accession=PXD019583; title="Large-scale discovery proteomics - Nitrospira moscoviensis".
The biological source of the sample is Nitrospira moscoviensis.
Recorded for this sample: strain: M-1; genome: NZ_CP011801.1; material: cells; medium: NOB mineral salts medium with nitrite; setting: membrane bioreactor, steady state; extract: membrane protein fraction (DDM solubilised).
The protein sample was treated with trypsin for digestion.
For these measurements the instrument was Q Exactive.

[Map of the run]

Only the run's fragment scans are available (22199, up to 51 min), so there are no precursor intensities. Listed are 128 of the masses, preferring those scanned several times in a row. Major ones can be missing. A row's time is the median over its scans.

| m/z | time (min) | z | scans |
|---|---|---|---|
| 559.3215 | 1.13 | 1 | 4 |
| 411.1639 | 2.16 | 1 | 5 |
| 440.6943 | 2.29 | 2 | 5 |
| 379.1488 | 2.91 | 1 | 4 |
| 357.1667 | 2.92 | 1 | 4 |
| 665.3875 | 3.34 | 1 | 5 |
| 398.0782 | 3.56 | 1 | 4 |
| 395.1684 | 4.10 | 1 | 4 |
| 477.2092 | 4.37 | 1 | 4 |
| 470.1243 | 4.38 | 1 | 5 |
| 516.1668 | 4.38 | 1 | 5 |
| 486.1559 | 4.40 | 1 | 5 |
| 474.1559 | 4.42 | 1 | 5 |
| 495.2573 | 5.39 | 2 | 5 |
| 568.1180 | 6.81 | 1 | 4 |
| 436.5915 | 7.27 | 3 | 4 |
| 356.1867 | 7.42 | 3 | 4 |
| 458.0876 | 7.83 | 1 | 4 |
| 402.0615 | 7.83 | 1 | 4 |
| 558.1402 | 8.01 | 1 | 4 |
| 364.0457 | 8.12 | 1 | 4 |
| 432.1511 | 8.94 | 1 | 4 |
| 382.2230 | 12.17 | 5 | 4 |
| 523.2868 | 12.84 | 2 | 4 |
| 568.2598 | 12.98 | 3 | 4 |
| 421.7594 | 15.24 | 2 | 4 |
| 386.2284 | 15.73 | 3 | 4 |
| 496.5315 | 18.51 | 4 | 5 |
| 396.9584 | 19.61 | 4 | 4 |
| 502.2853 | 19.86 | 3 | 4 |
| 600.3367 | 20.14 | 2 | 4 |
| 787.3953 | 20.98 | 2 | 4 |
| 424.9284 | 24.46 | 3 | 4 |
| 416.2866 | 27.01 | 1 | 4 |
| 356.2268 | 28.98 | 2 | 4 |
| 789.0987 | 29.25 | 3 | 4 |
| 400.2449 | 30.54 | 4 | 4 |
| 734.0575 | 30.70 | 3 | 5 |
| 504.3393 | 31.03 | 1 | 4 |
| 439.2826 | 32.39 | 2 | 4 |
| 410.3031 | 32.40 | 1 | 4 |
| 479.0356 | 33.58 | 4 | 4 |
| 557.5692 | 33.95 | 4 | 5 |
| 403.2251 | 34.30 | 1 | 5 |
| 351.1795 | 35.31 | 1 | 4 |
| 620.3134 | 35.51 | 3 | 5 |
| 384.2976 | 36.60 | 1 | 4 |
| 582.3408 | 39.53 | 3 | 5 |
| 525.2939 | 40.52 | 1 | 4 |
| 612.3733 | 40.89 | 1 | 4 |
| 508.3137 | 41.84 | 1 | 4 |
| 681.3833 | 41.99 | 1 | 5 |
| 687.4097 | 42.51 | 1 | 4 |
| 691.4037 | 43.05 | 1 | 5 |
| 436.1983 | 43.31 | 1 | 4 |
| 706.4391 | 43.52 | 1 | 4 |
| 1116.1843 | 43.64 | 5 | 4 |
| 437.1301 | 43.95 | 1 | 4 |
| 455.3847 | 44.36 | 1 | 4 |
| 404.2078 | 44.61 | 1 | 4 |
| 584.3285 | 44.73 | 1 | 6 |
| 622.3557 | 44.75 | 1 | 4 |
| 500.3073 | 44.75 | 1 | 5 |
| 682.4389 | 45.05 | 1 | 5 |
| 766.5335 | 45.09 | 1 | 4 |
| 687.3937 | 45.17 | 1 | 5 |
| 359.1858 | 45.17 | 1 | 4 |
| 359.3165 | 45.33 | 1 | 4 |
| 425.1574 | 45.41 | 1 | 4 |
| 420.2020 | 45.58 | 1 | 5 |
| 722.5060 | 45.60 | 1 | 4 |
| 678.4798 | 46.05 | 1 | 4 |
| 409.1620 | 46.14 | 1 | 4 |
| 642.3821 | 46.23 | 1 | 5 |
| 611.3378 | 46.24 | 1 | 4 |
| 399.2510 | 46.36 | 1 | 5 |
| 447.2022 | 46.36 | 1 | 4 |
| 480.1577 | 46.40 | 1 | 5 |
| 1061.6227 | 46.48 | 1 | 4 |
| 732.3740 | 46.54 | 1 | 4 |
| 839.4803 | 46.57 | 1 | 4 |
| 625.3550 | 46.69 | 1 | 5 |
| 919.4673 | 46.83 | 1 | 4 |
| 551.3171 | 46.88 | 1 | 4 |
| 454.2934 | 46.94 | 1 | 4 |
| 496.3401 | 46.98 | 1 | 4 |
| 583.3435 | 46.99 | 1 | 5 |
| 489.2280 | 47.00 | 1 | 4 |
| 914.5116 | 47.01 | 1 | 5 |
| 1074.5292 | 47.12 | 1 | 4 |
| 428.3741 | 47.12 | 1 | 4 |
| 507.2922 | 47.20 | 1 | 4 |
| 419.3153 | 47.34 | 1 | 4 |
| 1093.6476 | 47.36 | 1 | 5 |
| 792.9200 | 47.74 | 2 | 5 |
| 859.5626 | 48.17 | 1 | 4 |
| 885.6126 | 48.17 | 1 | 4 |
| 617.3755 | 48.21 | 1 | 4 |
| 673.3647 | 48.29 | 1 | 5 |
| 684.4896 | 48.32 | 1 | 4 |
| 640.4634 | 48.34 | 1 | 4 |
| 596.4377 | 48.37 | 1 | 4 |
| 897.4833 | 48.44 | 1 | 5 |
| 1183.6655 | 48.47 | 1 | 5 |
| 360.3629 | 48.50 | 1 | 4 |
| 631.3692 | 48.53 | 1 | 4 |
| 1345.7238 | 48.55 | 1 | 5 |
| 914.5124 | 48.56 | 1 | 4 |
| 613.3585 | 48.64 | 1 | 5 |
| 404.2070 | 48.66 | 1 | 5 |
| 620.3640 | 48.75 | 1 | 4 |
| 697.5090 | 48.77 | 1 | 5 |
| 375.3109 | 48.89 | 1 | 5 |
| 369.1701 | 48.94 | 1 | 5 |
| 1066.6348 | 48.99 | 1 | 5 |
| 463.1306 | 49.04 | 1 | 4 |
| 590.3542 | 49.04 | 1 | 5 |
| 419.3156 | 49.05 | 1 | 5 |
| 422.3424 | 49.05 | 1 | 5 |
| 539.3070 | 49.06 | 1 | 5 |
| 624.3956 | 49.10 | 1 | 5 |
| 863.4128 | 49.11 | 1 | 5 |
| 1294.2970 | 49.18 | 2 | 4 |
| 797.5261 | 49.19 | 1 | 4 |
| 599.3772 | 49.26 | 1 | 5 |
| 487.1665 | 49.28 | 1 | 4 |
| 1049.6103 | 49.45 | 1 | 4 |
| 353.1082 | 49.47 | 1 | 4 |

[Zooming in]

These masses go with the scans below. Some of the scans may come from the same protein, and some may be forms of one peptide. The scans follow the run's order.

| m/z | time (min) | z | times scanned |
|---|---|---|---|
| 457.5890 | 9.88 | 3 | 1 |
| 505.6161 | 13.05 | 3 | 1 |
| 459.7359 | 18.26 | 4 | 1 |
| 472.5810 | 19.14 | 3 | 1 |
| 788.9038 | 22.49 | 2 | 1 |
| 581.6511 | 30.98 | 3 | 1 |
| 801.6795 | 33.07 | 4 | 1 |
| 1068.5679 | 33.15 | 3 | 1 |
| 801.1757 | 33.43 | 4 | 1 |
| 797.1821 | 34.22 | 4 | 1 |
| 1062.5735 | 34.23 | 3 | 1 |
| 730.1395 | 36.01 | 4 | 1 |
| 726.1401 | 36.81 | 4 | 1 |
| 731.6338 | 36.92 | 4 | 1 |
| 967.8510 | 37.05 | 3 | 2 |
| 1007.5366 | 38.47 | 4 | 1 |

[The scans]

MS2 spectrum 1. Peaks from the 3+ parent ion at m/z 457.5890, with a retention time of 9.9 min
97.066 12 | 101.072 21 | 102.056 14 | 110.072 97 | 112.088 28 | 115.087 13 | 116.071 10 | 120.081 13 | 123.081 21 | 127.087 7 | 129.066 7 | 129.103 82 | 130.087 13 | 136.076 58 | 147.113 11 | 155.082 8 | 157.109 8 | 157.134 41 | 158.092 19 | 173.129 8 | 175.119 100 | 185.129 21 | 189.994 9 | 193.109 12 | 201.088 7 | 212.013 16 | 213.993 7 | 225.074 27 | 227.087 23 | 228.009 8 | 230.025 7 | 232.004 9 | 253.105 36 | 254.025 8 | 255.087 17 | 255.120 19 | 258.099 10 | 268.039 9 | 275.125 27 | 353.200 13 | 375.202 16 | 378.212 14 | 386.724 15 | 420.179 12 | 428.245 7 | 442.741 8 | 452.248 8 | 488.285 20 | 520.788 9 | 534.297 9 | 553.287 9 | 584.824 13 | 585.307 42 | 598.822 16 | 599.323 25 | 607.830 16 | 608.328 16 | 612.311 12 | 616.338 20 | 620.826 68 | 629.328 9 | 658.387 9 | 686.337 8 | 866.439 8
ID: LAERERQLAER
Match confidence: high
Fragment ions:
- y1, 175.119
- y3, 375.202
- y4, 488.285
- y5, 616.338
- y6^2+, 386.724
- y8^3+, 353.200
- y10^2+, 629.328
- b2, 185.129
- b5, 599.323
- b6^2+, 378.212
- b9^2+, 534.297
- b10^2+, 598.822
- y1-18, 157.109
- y1-17, 158.092
- y7-17^2+, 442.741
- y8-17^2+, 520.788
- y9-18^2+, 584.824
- y9-17^2+, 585.307
- y10-17^2+, 620.826
- b7-17, 866.439
- a2, 157.134
- Imm-Q, 101.072
- Imm-E, 102.056
- Imm-R-17, 112.088

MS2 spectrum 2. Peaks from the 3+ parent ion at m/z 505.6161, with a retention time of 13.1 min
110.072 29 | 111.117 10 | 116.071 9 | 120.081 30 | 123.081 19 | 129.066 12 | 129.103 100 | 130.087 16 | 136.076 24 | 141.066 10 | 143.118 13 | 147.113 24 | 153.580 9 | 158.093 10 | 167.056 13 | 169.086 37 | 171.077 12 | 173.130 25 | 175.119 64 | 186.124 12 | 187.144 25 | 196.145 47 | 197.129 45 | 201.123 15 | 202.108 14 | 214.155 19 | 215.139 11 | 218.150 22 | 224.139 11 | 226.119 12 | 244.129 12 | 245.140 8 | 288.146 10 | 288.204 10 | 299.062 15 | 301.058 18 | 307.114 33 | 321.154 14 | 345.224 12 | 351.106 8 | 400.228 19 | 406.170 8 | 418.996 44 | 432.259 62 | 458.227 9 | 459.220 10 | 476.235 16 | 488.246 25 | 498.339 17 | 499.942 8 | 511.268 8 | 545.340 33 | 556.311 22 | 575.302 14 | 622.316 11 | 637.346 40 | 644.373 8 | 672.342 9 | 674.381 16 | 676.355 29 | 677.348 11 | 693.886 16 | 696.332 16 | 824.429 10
ID: QLAERDKELSGLR
Match confidence: high
Fragment ions:
- y1, 175.119
- y2, 288.204
- y3, 345.224
- y4, 432.259
- y5, 545.340
- y6, 674.381
- y11^2+, 637.346
- y12^2+, 693.886
- y1-17, 158.093
- b2-18, 224.139
- b6-17, 696.332
- b7-17, 824.429
- a2, 214.155
- p-17^3+, 499.942
- internal-RDK, 400.228

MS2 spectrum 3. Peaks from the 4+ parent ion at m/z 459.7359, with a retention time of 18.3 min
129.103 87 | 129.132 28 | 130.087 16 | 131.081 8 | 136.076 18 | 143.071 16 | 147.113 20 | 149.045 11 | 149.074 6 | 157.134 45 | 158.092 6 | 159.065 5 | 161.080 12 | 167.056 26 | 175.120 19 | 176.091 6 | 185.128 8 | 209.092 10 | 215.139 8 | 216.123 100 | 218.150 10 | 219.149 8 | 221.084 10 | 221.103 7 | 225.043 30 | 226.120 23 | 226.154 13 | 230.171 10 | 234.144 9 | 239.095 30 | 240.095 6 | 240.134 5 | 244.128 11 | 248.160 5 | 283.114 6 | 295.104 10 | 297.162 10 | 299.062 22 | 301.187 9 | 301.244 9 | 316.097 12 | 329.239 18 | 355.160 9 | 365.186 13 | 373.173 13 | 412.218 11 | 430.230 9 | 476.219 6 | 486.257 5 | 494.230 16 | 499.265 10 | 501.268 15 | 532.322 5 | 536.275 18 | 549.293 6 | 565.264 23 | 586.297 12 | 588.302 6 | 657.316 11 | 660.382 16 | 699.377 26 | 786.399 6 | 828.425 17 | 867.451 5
ID: DKELSGLRGDLSAEM[+15.9949]AK
Match confidence: high
Fragment ions:
- y1, 147.113
- y2, 218.150
- y3, 365.186
- y4, 494.230
- y5, 565.264
- b2, 244.128
- b3, 373.173
- b4, 486.257
- b10^2+, 536.275
- y1-18, 129.103
- y1-17, 130.087
- y3-64, 301.187
- y4-64, 430.230
- y4-18, 476.219
- y5-64, 501.268
- y6-64, 588.302
- b2-18, 226.120
- b3-18, 355.160

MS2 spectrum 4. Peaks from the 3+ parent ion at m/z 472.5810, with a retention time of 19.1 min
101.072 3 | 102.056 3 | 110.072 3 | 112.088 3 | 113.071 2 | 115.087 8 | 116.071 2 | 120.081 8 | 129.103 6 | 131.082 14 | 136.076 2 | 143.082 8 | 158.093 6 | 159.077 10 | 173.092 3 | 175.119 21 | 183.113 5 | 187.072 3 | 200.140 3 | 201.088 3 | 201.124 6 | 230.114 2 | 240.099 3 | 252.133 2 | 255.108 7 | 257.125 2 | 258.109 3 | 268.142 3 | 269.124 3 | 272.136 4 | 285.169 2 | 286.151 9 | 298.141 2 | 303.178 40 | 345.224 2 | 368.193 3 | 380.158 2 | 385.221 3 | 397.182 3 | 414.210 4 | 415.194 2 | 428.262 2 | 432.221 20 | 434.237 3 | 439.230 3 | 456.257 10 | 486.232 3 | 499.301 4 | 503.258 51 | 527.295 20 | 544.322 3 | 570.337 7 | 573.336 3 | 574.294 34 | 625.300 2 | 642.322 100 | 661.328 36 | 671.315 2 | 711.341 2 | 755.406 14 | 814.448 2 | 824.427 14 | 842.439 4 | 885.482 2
ID: DRLAADLSAAEQR
Match confidence: high
Fragment ions:
- y1, 175.119
- y2, 303.178
- y3, 432.221
- y4, 503.258
- y4^2+, 252.133
- y5, 574.294
- y6, 661.328
- y12^3+, 434.237
- b2, 272.136
- b3, 385.221
- b4, 456.257
- b5, 527.295
- b6, 642.322
- b7, 755.406
- b8, 842.439
- y1-17, 158.093
- y2-18, 285.169
- y2-17, 286.151
- y3-18, 414.210
- y3-17, 415.194
- y4-17, 486.232
- b2-17, 255.108
- b3-17, 368.193
- b4-17, 439.230
- b6-17, 625.300
- b8-18, 824.427
- a4, 428.262
- a5, 499.301
- a8, 814.448
- internal-AA-28, 115.087
- internal-SA-28, 131.082
- internal-AA, 143.082
- internal-SA, 159.077
- internal-AE-28, 173.092
- internal-LS-18, 183.113
- internal-AD, 187.072
- internal-AE, 201.088
- internal-LS, 201.124
- internal-SAA, 230.114
- internal-EQ-18, 240.099
- internal-EQ, 258.109
- Imm-Q, 101.072
- Imm-E, 102.056
- Imm-R-17, 112.088

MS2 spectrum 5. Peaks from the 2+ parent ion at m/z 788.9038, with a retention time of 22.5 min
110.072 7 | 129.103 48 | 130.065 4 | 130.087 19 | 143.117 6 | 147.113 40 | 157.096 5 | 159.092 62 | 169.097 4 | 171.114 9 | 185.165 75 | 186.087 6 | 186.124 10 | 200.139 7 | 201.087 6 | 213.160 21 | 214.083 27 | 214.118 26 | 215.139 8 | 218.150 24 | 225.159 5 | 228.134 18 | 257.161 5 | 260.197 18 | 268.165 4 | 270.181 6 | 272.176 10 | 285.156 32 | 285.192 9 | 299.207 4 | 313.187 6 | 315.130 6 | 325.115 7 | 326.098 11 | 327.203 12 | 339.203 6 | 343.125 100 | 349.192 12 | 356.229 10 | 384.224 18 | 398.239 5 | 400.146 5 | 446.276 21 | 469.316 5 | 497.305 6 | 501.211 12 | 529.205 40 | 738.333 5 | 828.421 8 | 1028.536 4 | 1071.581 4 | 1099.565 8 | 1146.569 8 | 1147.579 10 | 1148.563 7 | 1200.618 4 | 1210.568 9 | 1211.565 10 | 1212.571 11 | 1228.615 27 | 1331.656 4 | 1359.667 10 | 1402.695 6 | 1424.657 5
ID: ELSGLRGDLSAEMAK
Match confidence: fairly high
Fragment ions:
- y1, 147.113
- y2, 218.150
- y3, 349.192
- b8, 828.421
- b10, 1028.536
- b11, 1099.565
- b12, 1228.615
- b13, 1359.667
- y1-18, 129.103
- y1-17, 130.087
- y2-18, 200.139
- a2, 215.139
- a11, 1071.581
- a12, 1200.618
- a13, 1331.656

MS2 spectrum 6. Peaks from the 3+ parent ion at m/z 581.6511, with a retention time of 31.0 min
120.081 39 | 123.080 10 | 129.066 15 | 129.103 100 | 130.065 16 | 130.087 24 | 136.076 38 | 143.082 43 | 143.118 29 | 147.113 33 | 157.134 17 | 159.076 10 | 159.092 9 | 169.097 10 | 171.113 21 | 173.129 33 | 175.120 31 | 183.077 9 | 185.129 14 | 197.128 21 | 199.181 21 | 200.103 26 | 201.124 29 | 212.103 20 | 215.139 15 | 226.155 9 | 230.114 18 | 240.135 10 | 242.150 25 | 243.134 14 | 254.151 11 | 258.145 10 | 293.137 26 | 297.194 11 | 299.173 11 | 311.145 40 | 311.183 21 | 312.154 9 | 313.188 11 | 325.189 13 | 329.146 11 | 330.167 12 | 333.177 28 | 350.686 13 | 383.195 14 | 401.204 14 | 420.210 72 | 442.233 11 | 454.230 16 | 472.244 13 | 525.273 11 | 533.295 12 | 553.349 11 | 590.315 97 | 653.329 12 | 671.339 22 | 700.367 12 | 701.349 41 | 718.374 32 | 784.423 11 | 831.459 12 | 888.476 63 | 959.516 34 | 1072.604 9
ID: AASLEAQLAGLQGISGEK
Match confidence: high
Fragment ions:
- y1, 147.113
- y3, 333.177
- y4, 420.210
- y5, 533.295
- y6, 590.315
- y7, 718.374
- y8, 831.459
- y9, 888.476
- y10, 959.516
- y11, 1072.604
- b2, 143.082
- b3, 230.114
- b5, 472.244
- b7, 671.339
- b8, 784.423
- y1-18, 129.103
- y1-17, 130.087
- y2-18, 258.145
- y7-18, 700.367
- y7-17, 701.349
- y7-18^2+, 350.686
- b3-18, 212.103
- b4-18, 325.189
- b5-18, 454.230
- b6-18, 525.273
- b7-18, 653.329
- internal-AG, 129.066
- internal-GL-28, 143.118
- internal-LA-28, 157.134
- internal-AS, 159.076
- internal-GL, 171.113
- internal-SL-28, 173.129
- internal-LA, 185.129
- internal-AQ, 200.103
- internal-SL, 201.124
- internal-LE-28, 215.139
- internal-QL, 242.150
- internal-LE, 243.134
- internal-GLQ, 299.173
- internal-SLE-18, 312.154
- internal-AQL, 313.188
- internal-EAQ, 329.146
- internal-SLE, 330.167
- internal-ASLE, 401.204
- internal-LEAQ, 442.233

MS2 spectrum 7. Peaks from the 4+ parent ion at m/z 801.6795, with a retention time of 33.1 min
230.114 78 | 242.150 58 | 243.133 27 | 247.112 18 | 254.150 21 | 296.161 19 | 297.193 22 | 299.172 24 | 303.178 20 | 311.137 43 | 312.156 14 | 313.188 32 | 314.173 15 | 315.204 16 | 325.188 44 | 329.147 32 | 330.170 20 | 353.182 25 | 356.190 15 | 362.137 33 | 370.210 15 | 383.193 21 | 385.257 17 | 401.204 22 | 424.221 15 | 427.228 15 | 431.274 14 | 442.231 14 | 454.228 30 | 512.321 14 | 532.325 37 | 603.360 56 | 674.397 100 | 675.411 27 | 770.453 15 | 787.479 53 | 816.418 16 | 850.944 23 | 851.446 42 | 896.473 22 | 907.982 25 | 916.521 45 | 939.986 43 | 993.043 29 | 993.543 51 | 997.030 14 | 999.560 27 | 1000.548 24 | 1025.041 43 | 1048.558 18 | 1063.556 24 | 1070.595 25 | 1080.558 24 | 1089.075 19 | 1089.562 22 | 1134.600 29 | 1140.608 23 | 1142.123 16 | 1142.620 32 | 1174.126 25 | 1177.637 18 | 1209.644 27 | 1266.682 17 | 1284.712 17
ID: AASLEAQLAGLQGISGEKETLAM[+15.9949]ELAATKQR isolated at M+2
Match confidence: high
Fragment ions:
- y2, 303.178
- y3, 431.274
- y4, 532.325
- y5, 603.360
- y6, 674.397
- y7, 787.479
- y8, 916.521
- y9, 1063.556
- y10, 1134.600
- y16^2+, 896.473
- y17^2+, 939.986
- y19^2+, 1025.041
- y20^2+, 1089.075
- y22^2+, 1174.126
- y23^2+, 1209.644
- b3, 230.114
- y7-17, 770.453
- y9-64, 999.560
- y10-64, 1070.595
- y17-64^2+, 907.982
- y19-64^2+, 993.043
- y20-17^2+, 1080.558
- y22-64^2+, 1142.123
- y23-64^2+, 1177.637
- b4-18, 325.188
- b5-18, 454.228
- internal-QL, 242.150
- internal-LE, 243.133
- internal-LEA-18, 296.161
- internal-GLQ, 299.172
- internal-EAQ-18, 311.137
- internal-SLE-18, 312.156
- internal-AQL, 313.188
- internal-LEA, 314.173
- internal-EAQ, 329.147
- internal-SLE, 330.170
- internal-QLAG, 370.210
- internal-ASLE, 401.204
- internal-LEAQ, 442.231
- y19-64^2+ 13C, 993.543
- y22-64^2+ 13C, 1142.620

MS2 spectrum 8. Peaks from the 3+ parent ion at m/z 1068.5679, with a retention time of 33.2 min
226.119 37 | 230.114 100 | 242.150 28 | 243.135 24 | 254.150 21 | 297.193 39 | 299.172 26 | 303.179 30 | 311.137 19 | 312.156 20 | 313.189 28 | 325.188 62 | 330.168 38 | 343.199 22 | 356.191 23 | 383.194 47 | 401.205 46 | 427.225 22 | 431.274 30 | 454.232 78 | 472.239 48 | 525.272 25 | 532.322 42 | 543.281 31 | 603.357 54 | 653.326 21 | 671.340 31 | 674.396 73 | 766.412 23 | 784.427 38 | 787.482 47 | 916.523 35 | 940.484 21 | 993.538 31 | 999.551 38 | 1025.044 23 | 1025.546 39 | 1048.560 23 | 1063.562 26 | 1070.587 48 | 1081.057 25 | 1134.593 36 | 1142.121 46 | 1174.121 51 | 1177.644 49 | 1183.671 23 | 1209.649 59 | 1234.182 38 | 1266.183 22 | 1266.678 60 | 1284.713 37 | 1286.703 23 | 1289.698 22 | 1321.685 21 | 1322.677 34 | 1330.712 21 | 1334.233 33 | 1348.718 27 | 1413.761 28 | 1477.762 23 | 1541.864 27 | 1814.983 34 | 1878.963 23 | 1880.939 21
ID: AASLEAQLAGLQGISGEKETLAM[+15.9949]ELAATKQR isolated at M+2
Match confidence: high
Fragment ions:
- y2, 303.179
- y3, 431.274
- y4, 532.322
- y5, 603.357
- y6, 674.396
- y7, 787.482
- y8, 916.523
- y9, 1063.562
- y10, 1134.593
- y12, 1348.718
- y13, 1477.762
- y17, 1878.963
- y19^2+, 1025.044
- y22^2+, 1174.121
- y23^2+, 1209.649
- y24^2+, 1266.183
- b3, 230.114
- b4, 343.199
- b5, 472.239
- b6, 543.281
- b7, 671.340
- b8, 784.427
- y12-18, 1330.712
- y14-64, 1541.864
- y22-64^2+, 1142.121
- y23-64^2+, 1177.644
- y24-64^2+, 1234.182
- y25-17^2+, 1321.685
- b4-18, 325.188
- b5-18, 454.232
- b6-18, 525.272
- b7-18, 653.326
- b8-18, 766.412
- internal-QL, 242.150
- internal-LE, 243.135
- internal-GLQ, 299.172
- internal-SLE-18, 312.156
- internal-AQL, 313.189
- internal-SLE, 330.168
- internal-GLQG, 356.191
- internal-ASLE, 401.205
- y19^2+ 13C, 1025.546
- y24^2+ 13C, 1266.678

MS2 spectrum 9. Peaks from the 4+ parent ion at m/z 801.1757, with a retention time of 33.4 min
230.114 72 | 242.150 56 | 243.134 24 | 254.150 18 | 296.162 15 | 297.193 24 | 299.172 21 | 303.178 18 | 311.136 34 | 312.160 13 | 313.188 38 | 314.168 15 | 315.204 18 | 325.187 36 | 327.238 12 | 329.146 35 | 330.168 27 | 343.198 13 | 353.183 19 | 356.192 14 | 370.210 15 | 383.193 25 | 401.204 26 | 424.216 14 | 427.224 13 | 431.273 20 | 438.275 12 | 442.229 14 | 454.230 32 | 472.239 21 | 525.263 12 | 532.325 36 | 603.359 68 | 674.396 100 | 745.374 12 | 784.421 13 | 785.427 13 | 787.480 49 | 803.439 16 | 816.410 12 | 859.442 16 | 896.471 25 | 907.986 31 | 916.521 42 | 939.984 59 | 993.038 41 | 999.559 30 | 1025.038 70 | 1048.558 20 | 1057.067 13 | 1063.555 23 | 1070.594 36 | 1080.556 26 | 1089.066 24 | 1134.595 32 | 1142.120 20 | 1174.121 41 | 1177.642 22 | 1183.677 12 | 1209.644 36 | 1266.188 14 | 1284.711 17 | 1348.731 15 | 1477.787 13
Relative to scan 6, this peptide measures about 1458.74 Da heavier. Recurring here: that scan's b3, b5 and b8.
ID: AASLEAQLAGLQGISGEKETLAM[+15.9949]ELAATKQR
Match confidence: high
Fragment ions:
- y2, 303.178
- y3, 431.273
- y4, 532.325
- y5, 603.359
- y6, 674.396
- y7, 787.480
- y8, 916.521
- y9, 1063.555
- y10, 1134.595
- y12, 1348.731
- y14^2+, 803.439
- y16^2+, 896.471
- y17^2+, 939.984
- y19^2+, 1025.038
- y20^2+, 1089.066
- y22^2+, 1174.121
- y23^2+, 1209.644
- y24^2+, 1266.188
- b3, 230.114
- b4, 343.198
- b5, 472.239
- b8, 784.421
- y9-64, 999.559
- y10-64, 1070.594
- y11-64, 1183.677
- y15-17^2+, 859.442
- y17-64^2+, 907.986
- y19-64^2+, 993.038
- y20-64^2+, 1057.067
- y20-17^2+, 1080.556
- y22-64^2+, 1142.120
- y23-64^2+, 1177.642
- b4-18, 325.187
- b5-18, 454.230
- b6-18, 525.263
- a4, 315.204
- internal-QL, 242.150
- internal-LE, 243.134
- internal-GLQ, 299.172
- internal-EAQ-18, 311.136
- internal-AQL, 313.188
- internal-EAQ, 329.146
- internal-SLE, 330.168
- internal-GLQG, 356.192
- internal-QLAG, 370.210
- internal-ASLE, 401.204
- internal-LEAQ, 442.229
- b8 13C, 785.427

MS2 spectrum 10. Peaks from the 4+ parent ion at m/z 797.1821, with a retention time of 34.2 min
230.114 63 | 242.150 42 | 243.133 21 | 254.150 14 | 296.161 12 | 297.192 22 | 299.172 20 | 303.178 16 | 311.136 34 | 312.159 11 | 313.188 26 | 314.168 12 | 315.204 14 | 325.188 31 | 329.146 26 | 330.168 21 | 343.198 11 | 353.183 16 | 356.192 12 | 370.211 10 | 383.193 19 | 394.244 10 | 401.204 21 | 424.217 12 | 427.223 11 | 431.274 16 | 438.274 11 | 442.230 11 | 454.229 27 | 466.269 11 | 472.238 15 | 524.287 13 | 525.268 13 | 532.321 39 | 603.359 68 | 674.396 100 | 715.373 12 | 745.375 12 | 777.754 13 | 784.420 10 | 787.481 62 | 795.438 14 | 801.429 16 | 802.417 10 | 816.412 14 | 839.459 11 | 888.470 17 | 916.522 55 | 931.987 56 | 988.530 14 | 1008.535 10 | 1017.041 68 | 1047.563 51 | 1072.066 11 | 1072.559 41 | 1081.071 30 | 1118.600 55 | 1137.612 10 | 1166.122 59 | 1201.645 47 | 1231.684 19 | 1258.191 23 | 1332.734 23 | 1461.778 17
Against scan 9, the neutral mass is about 15.97 Da lighter. Shared peaks include scan 9's b8, y2, y3, y4, y5, y6, y7 and y8. Shifted by that mass, divided by the ion's charge: that scan's y9 to 1047.563, y10 to 1118.600, y12 to 1332.734, y14^2+ to 795.438, y16^2+ to 888.470.
ID: AASLEAQLAGLQGISGEKETLAMELAATKQR
Match confidence: high
Fragment ions:
- y2, 303.178
- y3, 431.274
- y4, 532.321
- y5, 603.359
- y6, 674.396
- y7, 787.481
- y7^2+, 394.244
- y8, 916.522
- y9, 1047.563
- y9^2+, 524.287
- y10, 1118.600
- y11, 1231.684
- y12, 1332.734
- y13, 1461.778
- y14^2+, 795.438
- y16^2+, 888.470
- y17^2+, 931.987
- y18^2+, 988.530
- y19^2+, 1017.041
- y20^2+, 1081.071
- y21^2+, 1137.612
- y22^2+, 1166.122
- y22^3+, 777.754
- y23^2+, 1201.645
- y23^3+, 801.429
- y24^2+, 1258.191
- b3, 230.114
- b4, 343.198
- b5, 472.238
- b8, 784.420
- y20-18^2+, 1072.066
- y20-17^2+, 1072.559
- b4-18, 325.188
- b5-18, 454.229
- b6-18, 525.268
- b11-17, 1008.535
- a4, 315.204
- internal-QL, 242.150
- internal-LE, 243.133
- internal-GLQ, 299.172
- internal-EAQ-18, 311.136
- internal-AQL, 313.188
- internal-EAQ, 329.146
- internal-SLE, 330.168
- internal-GLQG, 356.192
- internal-QLAG, 370.211
- internal-ASLE, 401.204
- internal-LEAQ, 442.230

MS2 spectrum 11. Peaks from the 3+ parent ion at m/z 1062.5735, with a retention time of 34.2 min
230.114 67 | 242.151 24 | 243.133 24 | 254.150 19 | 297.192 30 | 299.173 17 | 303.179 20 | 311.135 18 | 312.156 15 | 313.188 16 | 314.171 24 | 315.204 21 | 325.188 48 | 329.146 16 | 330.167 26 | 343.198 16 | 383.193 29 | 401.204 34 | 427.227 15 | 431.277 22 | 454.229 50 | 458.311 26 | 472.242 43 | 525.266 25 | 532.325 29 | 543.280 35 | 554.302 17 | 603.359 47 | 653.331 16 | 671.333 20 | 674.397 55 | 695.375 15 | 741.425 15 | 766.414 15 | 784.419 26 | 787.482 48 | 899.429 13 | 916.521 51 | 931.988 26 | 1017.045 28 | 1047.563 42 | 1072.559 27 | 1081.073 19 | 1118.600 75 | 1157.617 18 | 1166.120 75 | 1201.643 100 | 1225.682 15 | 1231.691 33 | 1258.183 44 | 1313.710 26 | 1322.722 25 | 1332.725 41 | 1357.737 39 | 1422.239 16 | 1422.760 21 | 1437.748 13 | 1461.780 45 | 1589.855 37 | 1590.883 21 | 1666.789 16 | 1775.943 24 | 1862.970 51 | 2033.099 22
Same neutral mass as scan 10, at another charge and at about the same time. The peaks in common include scan 10's y12, y13, y17^2+, y19^2+, y20^2+, y22^2+, y23^2+ and y24^2+.
ID: AASLEAQLAGLQGISGEKETLAMELAATKQR
Match confidence: high
Fragment ions:
- y2, 303.179
- y3, 431.277
- y4, 532.325
- y5, 603.359
- y6, 674.397
- y7, 787.482
- y8, 916.521
- y9, 1047.563
- y10, 1118.600
- y11, 1231.691
- y12, 1332.725
- y13, 1461.780
- y16, 1775.943
- y17, 1862.970
- y17^2+, 931.988
- y19^2+, 1017.045
- y20^2+, 1081.073
- y22^2+, 1166.120
- y23^2+, 1201.643
- y24^2+, 1258.183
- y26^2+, 1357.737
- y27^2+, 1422.239
- b3, 230.114
- b4, 343.198
- b5, 472.242
- b6, 543.280
- b7, 671.333
- b8, 784.419
- y20-17^2+, 1072.559
- y22-17^2+, 1157.617
- y25-17^2+, 1313.710
- b4-18, 325.188
- b5-18, 454.229
- b6-18, 525.266
- b7-18, 653.331
- b8-18, 766.414
- a4, 315.204
- internal-QL, 242.151
- internal-LE, 243.133
- internal-GLQ, 299.173
- internal-EAQ-18, 311.135
- internal-SLE-18, 312.156
- internal-AQL, 313.188
- internal-LEA, 314.171
- internal-EAQ, 329.146
- internal-SLE, 330.167
- internal-ASLE, 401.204

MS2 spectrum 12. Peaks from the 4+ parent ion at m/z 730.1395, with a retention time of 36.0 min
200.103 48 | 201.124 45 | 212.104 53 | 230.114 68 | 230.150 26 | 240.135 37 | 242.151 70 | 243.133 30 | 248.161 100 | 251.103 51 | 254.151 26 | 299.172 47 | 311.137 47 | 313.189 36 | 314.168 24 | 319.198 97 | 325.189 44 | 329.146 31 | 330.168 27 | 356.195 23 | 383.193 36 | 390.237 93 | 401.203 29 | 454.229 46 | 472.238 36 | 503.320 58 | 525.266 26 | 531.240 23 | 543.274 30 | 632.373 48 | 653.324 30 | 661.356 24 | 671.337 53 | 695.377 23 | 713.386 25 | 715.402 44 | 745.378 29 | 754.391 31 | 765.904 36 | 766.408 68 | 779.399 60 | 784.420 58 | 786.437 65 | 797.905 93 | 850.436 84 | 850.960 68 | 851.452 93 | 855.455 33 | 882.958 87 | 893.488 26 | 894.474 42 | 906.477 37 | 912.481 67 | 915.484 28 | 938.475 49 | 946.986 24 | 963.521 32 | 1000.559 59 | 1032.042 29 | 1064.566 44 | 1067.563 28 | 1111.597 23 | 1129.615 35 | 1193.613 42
Relative to scan 9, the neutral mass is about 284.14 Da lighter. Recurring here: scan 9's b3, b5 and b8. Moved by the same mass, divided by the ion's charge: that scan's y9 to 779.399 (y7 here), y10 to 850.436 (y8 here), y12 to 1064.566 (y10 here), y14^2+ to 661.356 (y12^2+ here), y16^2+ to 754.391 (y14^2+ here).
ID: AASLEAQLAGLQGISGEKETLAM[+15.9949]ELAATK
Match confidence: high
Fragment ions:
- y2, 248.161
- y3, 319.198
- y4, 390.237
- y5, 503.320
- y7, 779.399
- y8, 850.436
- y9, 963.521
- y10, 1064.566
- y11, 1193.613
- y12^2+, 661.356
- y14^2+, 754.391
- y15^2+, 797.905
- y17^2+, 882.958
- y18^2+, 946.986
- y20^2+, 1032.042
- y21^2+, 1067.563
- b3, 230.114
- b5, 472.238
- b6, 543.274
- b7, 671.337
- b8, 784.420
- b9, 855.455
- b10, 912.481
- y2-18, 230.150
- y7-64, 715.402
- y8-64, 786.437
- y11-64, 1129.615
- y14-18^2+, 745.378
- y15-64^2+, 765.904
- y17-64^2+, 850.960
- y18-17^2+, 938.475
- b3-18, 212.104
- b4-18, 325.189
- b5-18, 454.229
- b6-18, 525.266
- b7-18, 653.324
- b8-18, 766.408
- b10-18, 894.474
- internal-AQ, 200.103
- internal-SL, 201.124
- internal-QL, 242.151
- internal-LE, 243.133
- internal-GLQ, 299.172
- internal-EAQ-18, 311.137
- internal-AQL, 313.189
- internal-EAQ, 329.146
- internal-SLE, 330.168
- internal-GLQG, 356.195
- internal-ASLE, 401.203

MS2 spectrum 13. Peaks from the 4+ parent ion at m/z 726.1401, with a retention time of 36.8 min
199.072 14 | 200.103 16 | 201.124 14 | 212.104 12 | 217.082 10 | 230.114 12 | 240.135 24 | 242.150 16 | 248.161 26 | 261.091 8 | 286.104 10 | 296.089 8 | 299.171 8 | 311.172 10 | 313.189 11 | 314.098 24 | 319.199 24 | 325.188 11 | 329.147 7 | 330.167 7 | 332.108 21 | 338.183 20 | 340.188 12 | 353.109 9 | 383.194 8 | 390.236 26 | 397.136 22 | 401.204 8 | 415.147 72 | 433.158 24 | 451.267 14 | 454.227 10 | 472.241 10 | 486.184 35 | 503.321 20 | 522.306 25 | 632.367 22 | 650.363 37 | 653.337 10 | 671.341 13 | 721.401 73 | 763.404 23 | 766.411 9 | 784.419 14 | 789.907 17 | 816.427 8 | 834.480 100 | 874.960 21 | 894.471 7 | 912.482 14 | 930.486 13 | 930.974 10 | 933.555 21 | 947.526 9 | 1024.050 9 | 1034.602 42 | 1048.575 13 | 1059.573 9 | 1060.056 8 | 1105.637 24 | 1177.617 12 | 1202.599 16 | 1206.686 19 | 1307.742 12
Relative to scan 12, this peptide measures about 16.00 Da lighter. Recurring here: that scan's b5, b7, b8, b10, y2, y3, y4 and y5. Shifted by that mass, divided by the ion's charge: scan 12's y7 to 763.404, y9 to 947.526, y10 to 1048.575, y11 to 1177.617, y15^2+ to 789.907.
ID: AASLEAQLAGLQGISGEKETLAMELAATK
Match confidence: high
Fragment ions:
- y2, 248.161
- y3, 319.199
- y4, 390.236
- y5, 503.321
- y6, 632.367
- y7, 763.404
- y9, 947.526
- y10, 1048.575
- y11, 1177.617
- y15^2+, 789.907
- y17^2+, 874.960
- y20^2+, 1024.050
- y21^2+, 1059.573
- b3, 230.114
- b5, 472.241
- b7, 671.341
- b8, 784.419
- b10, 912.482
- y8-18, 816.427
- b3-18, 212.104
- b4-18, 325.188
- b5-18, 454.227
- b8-18, 766.411
- b10-18, 894.471
- internal-LAG, 242.150
- internal-GLQ, 299.171
- internal-AQL, 313.189
- internal-EAQ, 329.147
- internal-SLE, 330.167
- internal-ASLE, 401.204

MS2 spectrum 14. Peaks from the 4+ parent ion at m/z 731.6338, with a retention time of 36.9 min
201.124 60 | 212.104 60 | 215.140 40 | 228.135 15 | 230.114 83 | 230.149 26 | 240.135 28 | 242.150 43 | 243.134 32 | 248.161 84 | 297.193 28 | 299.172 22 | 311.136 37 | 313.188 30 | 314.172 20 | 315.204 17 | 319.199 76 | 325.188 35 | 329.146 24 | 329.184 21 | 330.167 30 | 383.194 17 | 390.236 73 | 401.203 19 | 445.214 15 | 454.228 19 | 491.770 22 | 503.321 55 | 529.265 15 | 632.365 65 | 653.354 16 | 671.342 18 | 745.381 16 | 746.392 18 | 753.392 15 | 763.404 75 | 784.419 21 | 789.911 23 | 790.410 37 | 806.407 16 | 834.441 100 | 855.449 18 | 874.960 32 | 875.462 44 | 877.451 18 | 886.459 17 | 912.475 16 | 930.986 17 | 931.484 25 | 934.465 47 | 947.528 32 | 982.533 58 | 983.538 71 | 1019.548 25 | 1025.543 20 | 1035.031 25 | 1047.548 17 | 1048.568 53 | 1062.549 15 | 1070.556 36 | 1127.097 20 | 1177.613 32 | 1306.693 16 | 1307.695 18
ID: no peptide assigned

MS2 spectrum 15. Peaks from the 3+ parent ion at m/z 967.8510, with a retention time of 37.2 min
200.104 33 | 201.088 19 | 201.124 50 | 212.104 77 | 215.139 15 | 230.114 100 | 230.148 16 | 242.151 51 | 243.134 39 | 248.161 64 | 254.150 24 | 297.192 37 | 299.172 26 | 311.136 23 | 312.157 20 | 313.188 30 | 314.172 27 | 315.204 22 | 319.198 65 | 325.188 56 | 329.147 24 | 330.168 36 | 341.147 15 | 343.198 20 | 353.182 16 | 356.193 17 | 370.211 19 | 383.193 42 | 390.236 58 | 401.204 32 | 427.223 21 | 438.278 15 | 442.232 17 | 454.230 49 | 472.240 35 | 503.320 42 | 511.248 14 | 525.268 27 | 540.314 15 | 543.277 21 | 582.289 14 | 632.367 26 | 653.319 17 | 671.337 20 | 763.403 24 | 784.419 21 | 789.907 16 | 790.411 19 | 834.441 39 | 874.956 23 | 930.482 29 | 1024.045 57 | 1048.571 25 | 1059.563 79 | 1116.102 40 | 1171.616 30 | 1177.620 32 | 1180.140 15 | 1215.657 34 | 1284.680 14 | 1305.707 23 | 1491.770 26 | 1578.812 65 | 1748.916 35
The same neutral mass as scan 13, in a different charge state and at about the same time. The peaks in common include that scan's y6, y7, y10, y11, y15^2+, y17^2+, y20^2+ and y21^2+.
ID: AASLEAQLAGLQGISGEKETLAMELAATK
Match confidence: high
Fragment ions:
- y2, 248.161
- y3, 319.198
- y4, 390.236
- y5, 503.320
- y6, 632.367
- y7, 763.403
- y8, 834.441
- y10, 1048.571
- y11, 1177.620
- y12, 1305.707
- y14, 1491.770
- y15, 1578.812
- y15^2+, 789.907
- y17, 1748.916
- y17^2+, 874.956
- y20^2+, 1024.045
- y21^2+, 1059.563
- y22^2+, 1116.102
- y23^2+, 1180.140
- y24^2+, 1215.657
- b3, 230.114
- b4, 343.198
- b5, 472.240
- b6, 543.277
- b7, 671.337
- b8, 784.419
- y2-18, 230.148
- y23-17^2+, 1171.616
- b3-18, 212.104
- b4-18, 325.188
- b5-18, 454.230
- b6-18, 525.268
- b7-18, 653.319
- a4, 315.204
- internal-AQ, 200.104
- internal-EA, 201.088
- internal-SL, 201.124
- internal-TL, 215.139
- internal-QL, 242.151
- internal-LE, 243.134
- internal-GLQ, 299.172
- internal-EAQ-18, 311.136
- internal-SLE-18, 312.157
- internal-AQL, 313.188
- internal-LEA, 314.172
- internal-EAQ, 329.147
- internal-SLE, 330.168
- internal-GLQG, 356.193
- internal-QLAG, 370.211
- internal-ASLE, 401.204
- internal-LEAQ, 442.232
- y15^2+ 13C, 790.411

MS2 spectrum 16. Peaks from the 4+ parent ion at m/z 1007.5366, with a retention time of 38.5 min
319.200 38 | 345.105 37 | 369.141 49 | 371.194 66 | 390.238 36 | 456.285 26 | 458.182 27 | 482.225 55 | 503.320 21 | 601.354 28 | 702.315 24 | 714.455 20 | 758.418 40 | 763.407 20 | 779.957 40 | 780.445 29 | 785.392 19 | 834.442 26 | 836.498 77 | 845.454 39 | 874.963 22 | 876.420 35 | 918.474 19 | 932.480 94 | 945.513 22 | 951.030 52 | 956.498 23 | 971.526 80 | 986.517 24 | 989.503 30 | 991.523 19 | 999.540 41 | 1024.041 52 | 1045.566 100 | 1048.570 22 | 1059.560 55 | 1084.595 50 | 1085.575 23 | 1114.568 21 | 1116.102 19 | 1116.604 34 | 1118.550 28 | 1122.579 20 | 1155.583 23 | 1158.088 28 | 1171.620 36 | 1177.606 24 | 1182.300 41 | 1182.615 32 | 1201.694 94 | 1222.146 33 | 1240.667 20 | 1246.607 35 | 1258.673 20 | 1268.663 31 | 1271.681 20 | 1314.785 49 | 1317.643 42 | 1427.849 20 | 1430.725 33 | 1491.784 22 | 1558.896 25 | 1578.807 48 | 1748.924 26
Compared with scan 13, this peptide measures about 1125.59 Da heavier. The peaks in common include that scan's y4, y5, y7, y10, y11, y17^2+, y20^2+ and y21^2+.
ID: LAADLSAAEQRAASLEAQLAGLQGISGEKETLAMELAATK
Match confidence: fairly high
Fragment ions:
- y3, 319.200
- y4, 390.238
- y5, 503.320
- y7, 763.407
- y8, 834.442
- y10, 1048.570
- y11, 1177.606
- y14, 1491.784
- y15, 1578.807
- y17, 1748.924
- y17^2+, 874.963
- y20^2+, 1024.041
- y21^2+, 1059.560
- y22^2+, 1116.102
- b4, 371.194
- b13, 1268.663
- y19-18^2+, 986.517
- y23-17^2+, 1171.620
- y25-17^2+, 1271.681
- a13, 1240.667
- y22^2+ 13C, 1116.604

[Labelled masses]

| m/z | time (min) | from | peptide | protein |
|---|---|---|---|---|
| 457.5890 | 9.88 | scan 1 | LAERERQLAER | Putative Outer membrane protein, OmpA/MotB family (A0A0K2G6R5) |
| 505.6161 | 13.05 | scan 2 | QLAERDKELSGLR | Putative Outer membrane protein, OmpA/MotB family (A0A0K2G6R5) |
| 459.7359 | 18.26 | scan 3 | DKELSGLRGDLSAEM[+15.9949]AK | Putative Outer membrane protein, OmpA/MotB family (A0A0K2G6R5) |
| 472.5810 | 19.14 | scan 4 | DRLAADLSAAEQR | Putative Outer membrane protein, OmpA/MotB family (A0A0K2G6R5) |
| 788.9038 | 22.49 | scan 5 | ELSGLRGDLSAEMAK | Putative Outer membrane protein, OmpA/MotB family (A0A0K2G6R5) |
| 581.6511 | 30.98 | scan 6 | AASLEAQLAGLQGISGEK | Putative Outer membrane protein, OmpA/MotB family (A0A0K2G6R5) |
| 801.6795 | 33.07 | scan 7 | AASLEAQLAGLQGISGEKETLAM[+15.9949]ELAATKQR isolated at M+2 | Putative Outer membrane protein, OmpA/MotB family (A0A0K2G6R5) |
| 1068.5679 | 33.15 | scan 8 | AASLEAQLAGLQGISGEKETLAM[+15.9949]ELAATKQR isolated at M+2 | Putative Outer membrane protein, OmpA/MotB family (A0A0K2G6R5) |
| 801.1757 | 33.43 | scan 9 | AASLEAQLAGLQGISGEKETLAM[+15.9949]ELAATKQR | Putative Outer membrane protein, OmpA/MotB family (A0A0K2G6R5) |
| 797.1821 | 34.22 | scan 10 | AASLEAQLAGLQGISGEKETLAMELAATKQR | Putative Outer membrane protein, OmpA/MotB family (A0A0K2G6R5) |
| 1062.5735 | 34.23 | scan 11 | AASLEAQLAGLQGISGEKETLAMELAATKQR | Putative Outer membrane protein, OmpA/MotB family (A0A0K2G6R5) |
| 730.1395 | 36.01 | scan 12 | AASLEAQLAGLQGISGEKETLAM[+15.9949]ELAATK | Putative Outer membrane protein, OmpA/MotB family (A0A0K2G6R5) |
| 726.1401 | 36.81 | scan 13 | AASLEAQLAGLQGISGEKETLAMELAATK | Putative Outer membrane protein, OmpA/MotB family (A0A0K2G6R5) |
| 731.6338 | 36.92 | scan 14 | not assigned | - |
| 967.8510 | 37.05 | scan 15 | AASLEAQLAGLQGISGEKETLAMELAATK | Putative Outer membrane protein, OmpA/MotB family (A0A0K2G6R5) |
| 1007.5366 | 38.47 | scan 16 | LAADLSAAEQRAASLEAQLAGLQGISGEKETLAMELAATK | Putative Outer membrane protein, OmpA/MotB family (A0A0K2G6R5) |

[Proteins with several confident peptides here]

- Scans 1, 2, 3, 4, 5, 6, 7, 8, 9, 10, 11, 12, 13, 15 and 16: 9 peptides of Putative Outer membrane protein, OmpA/MotB family (NITMOv2_0198, A0A0K2G6R5). These scans cover residues 197-268 of its 415 residues.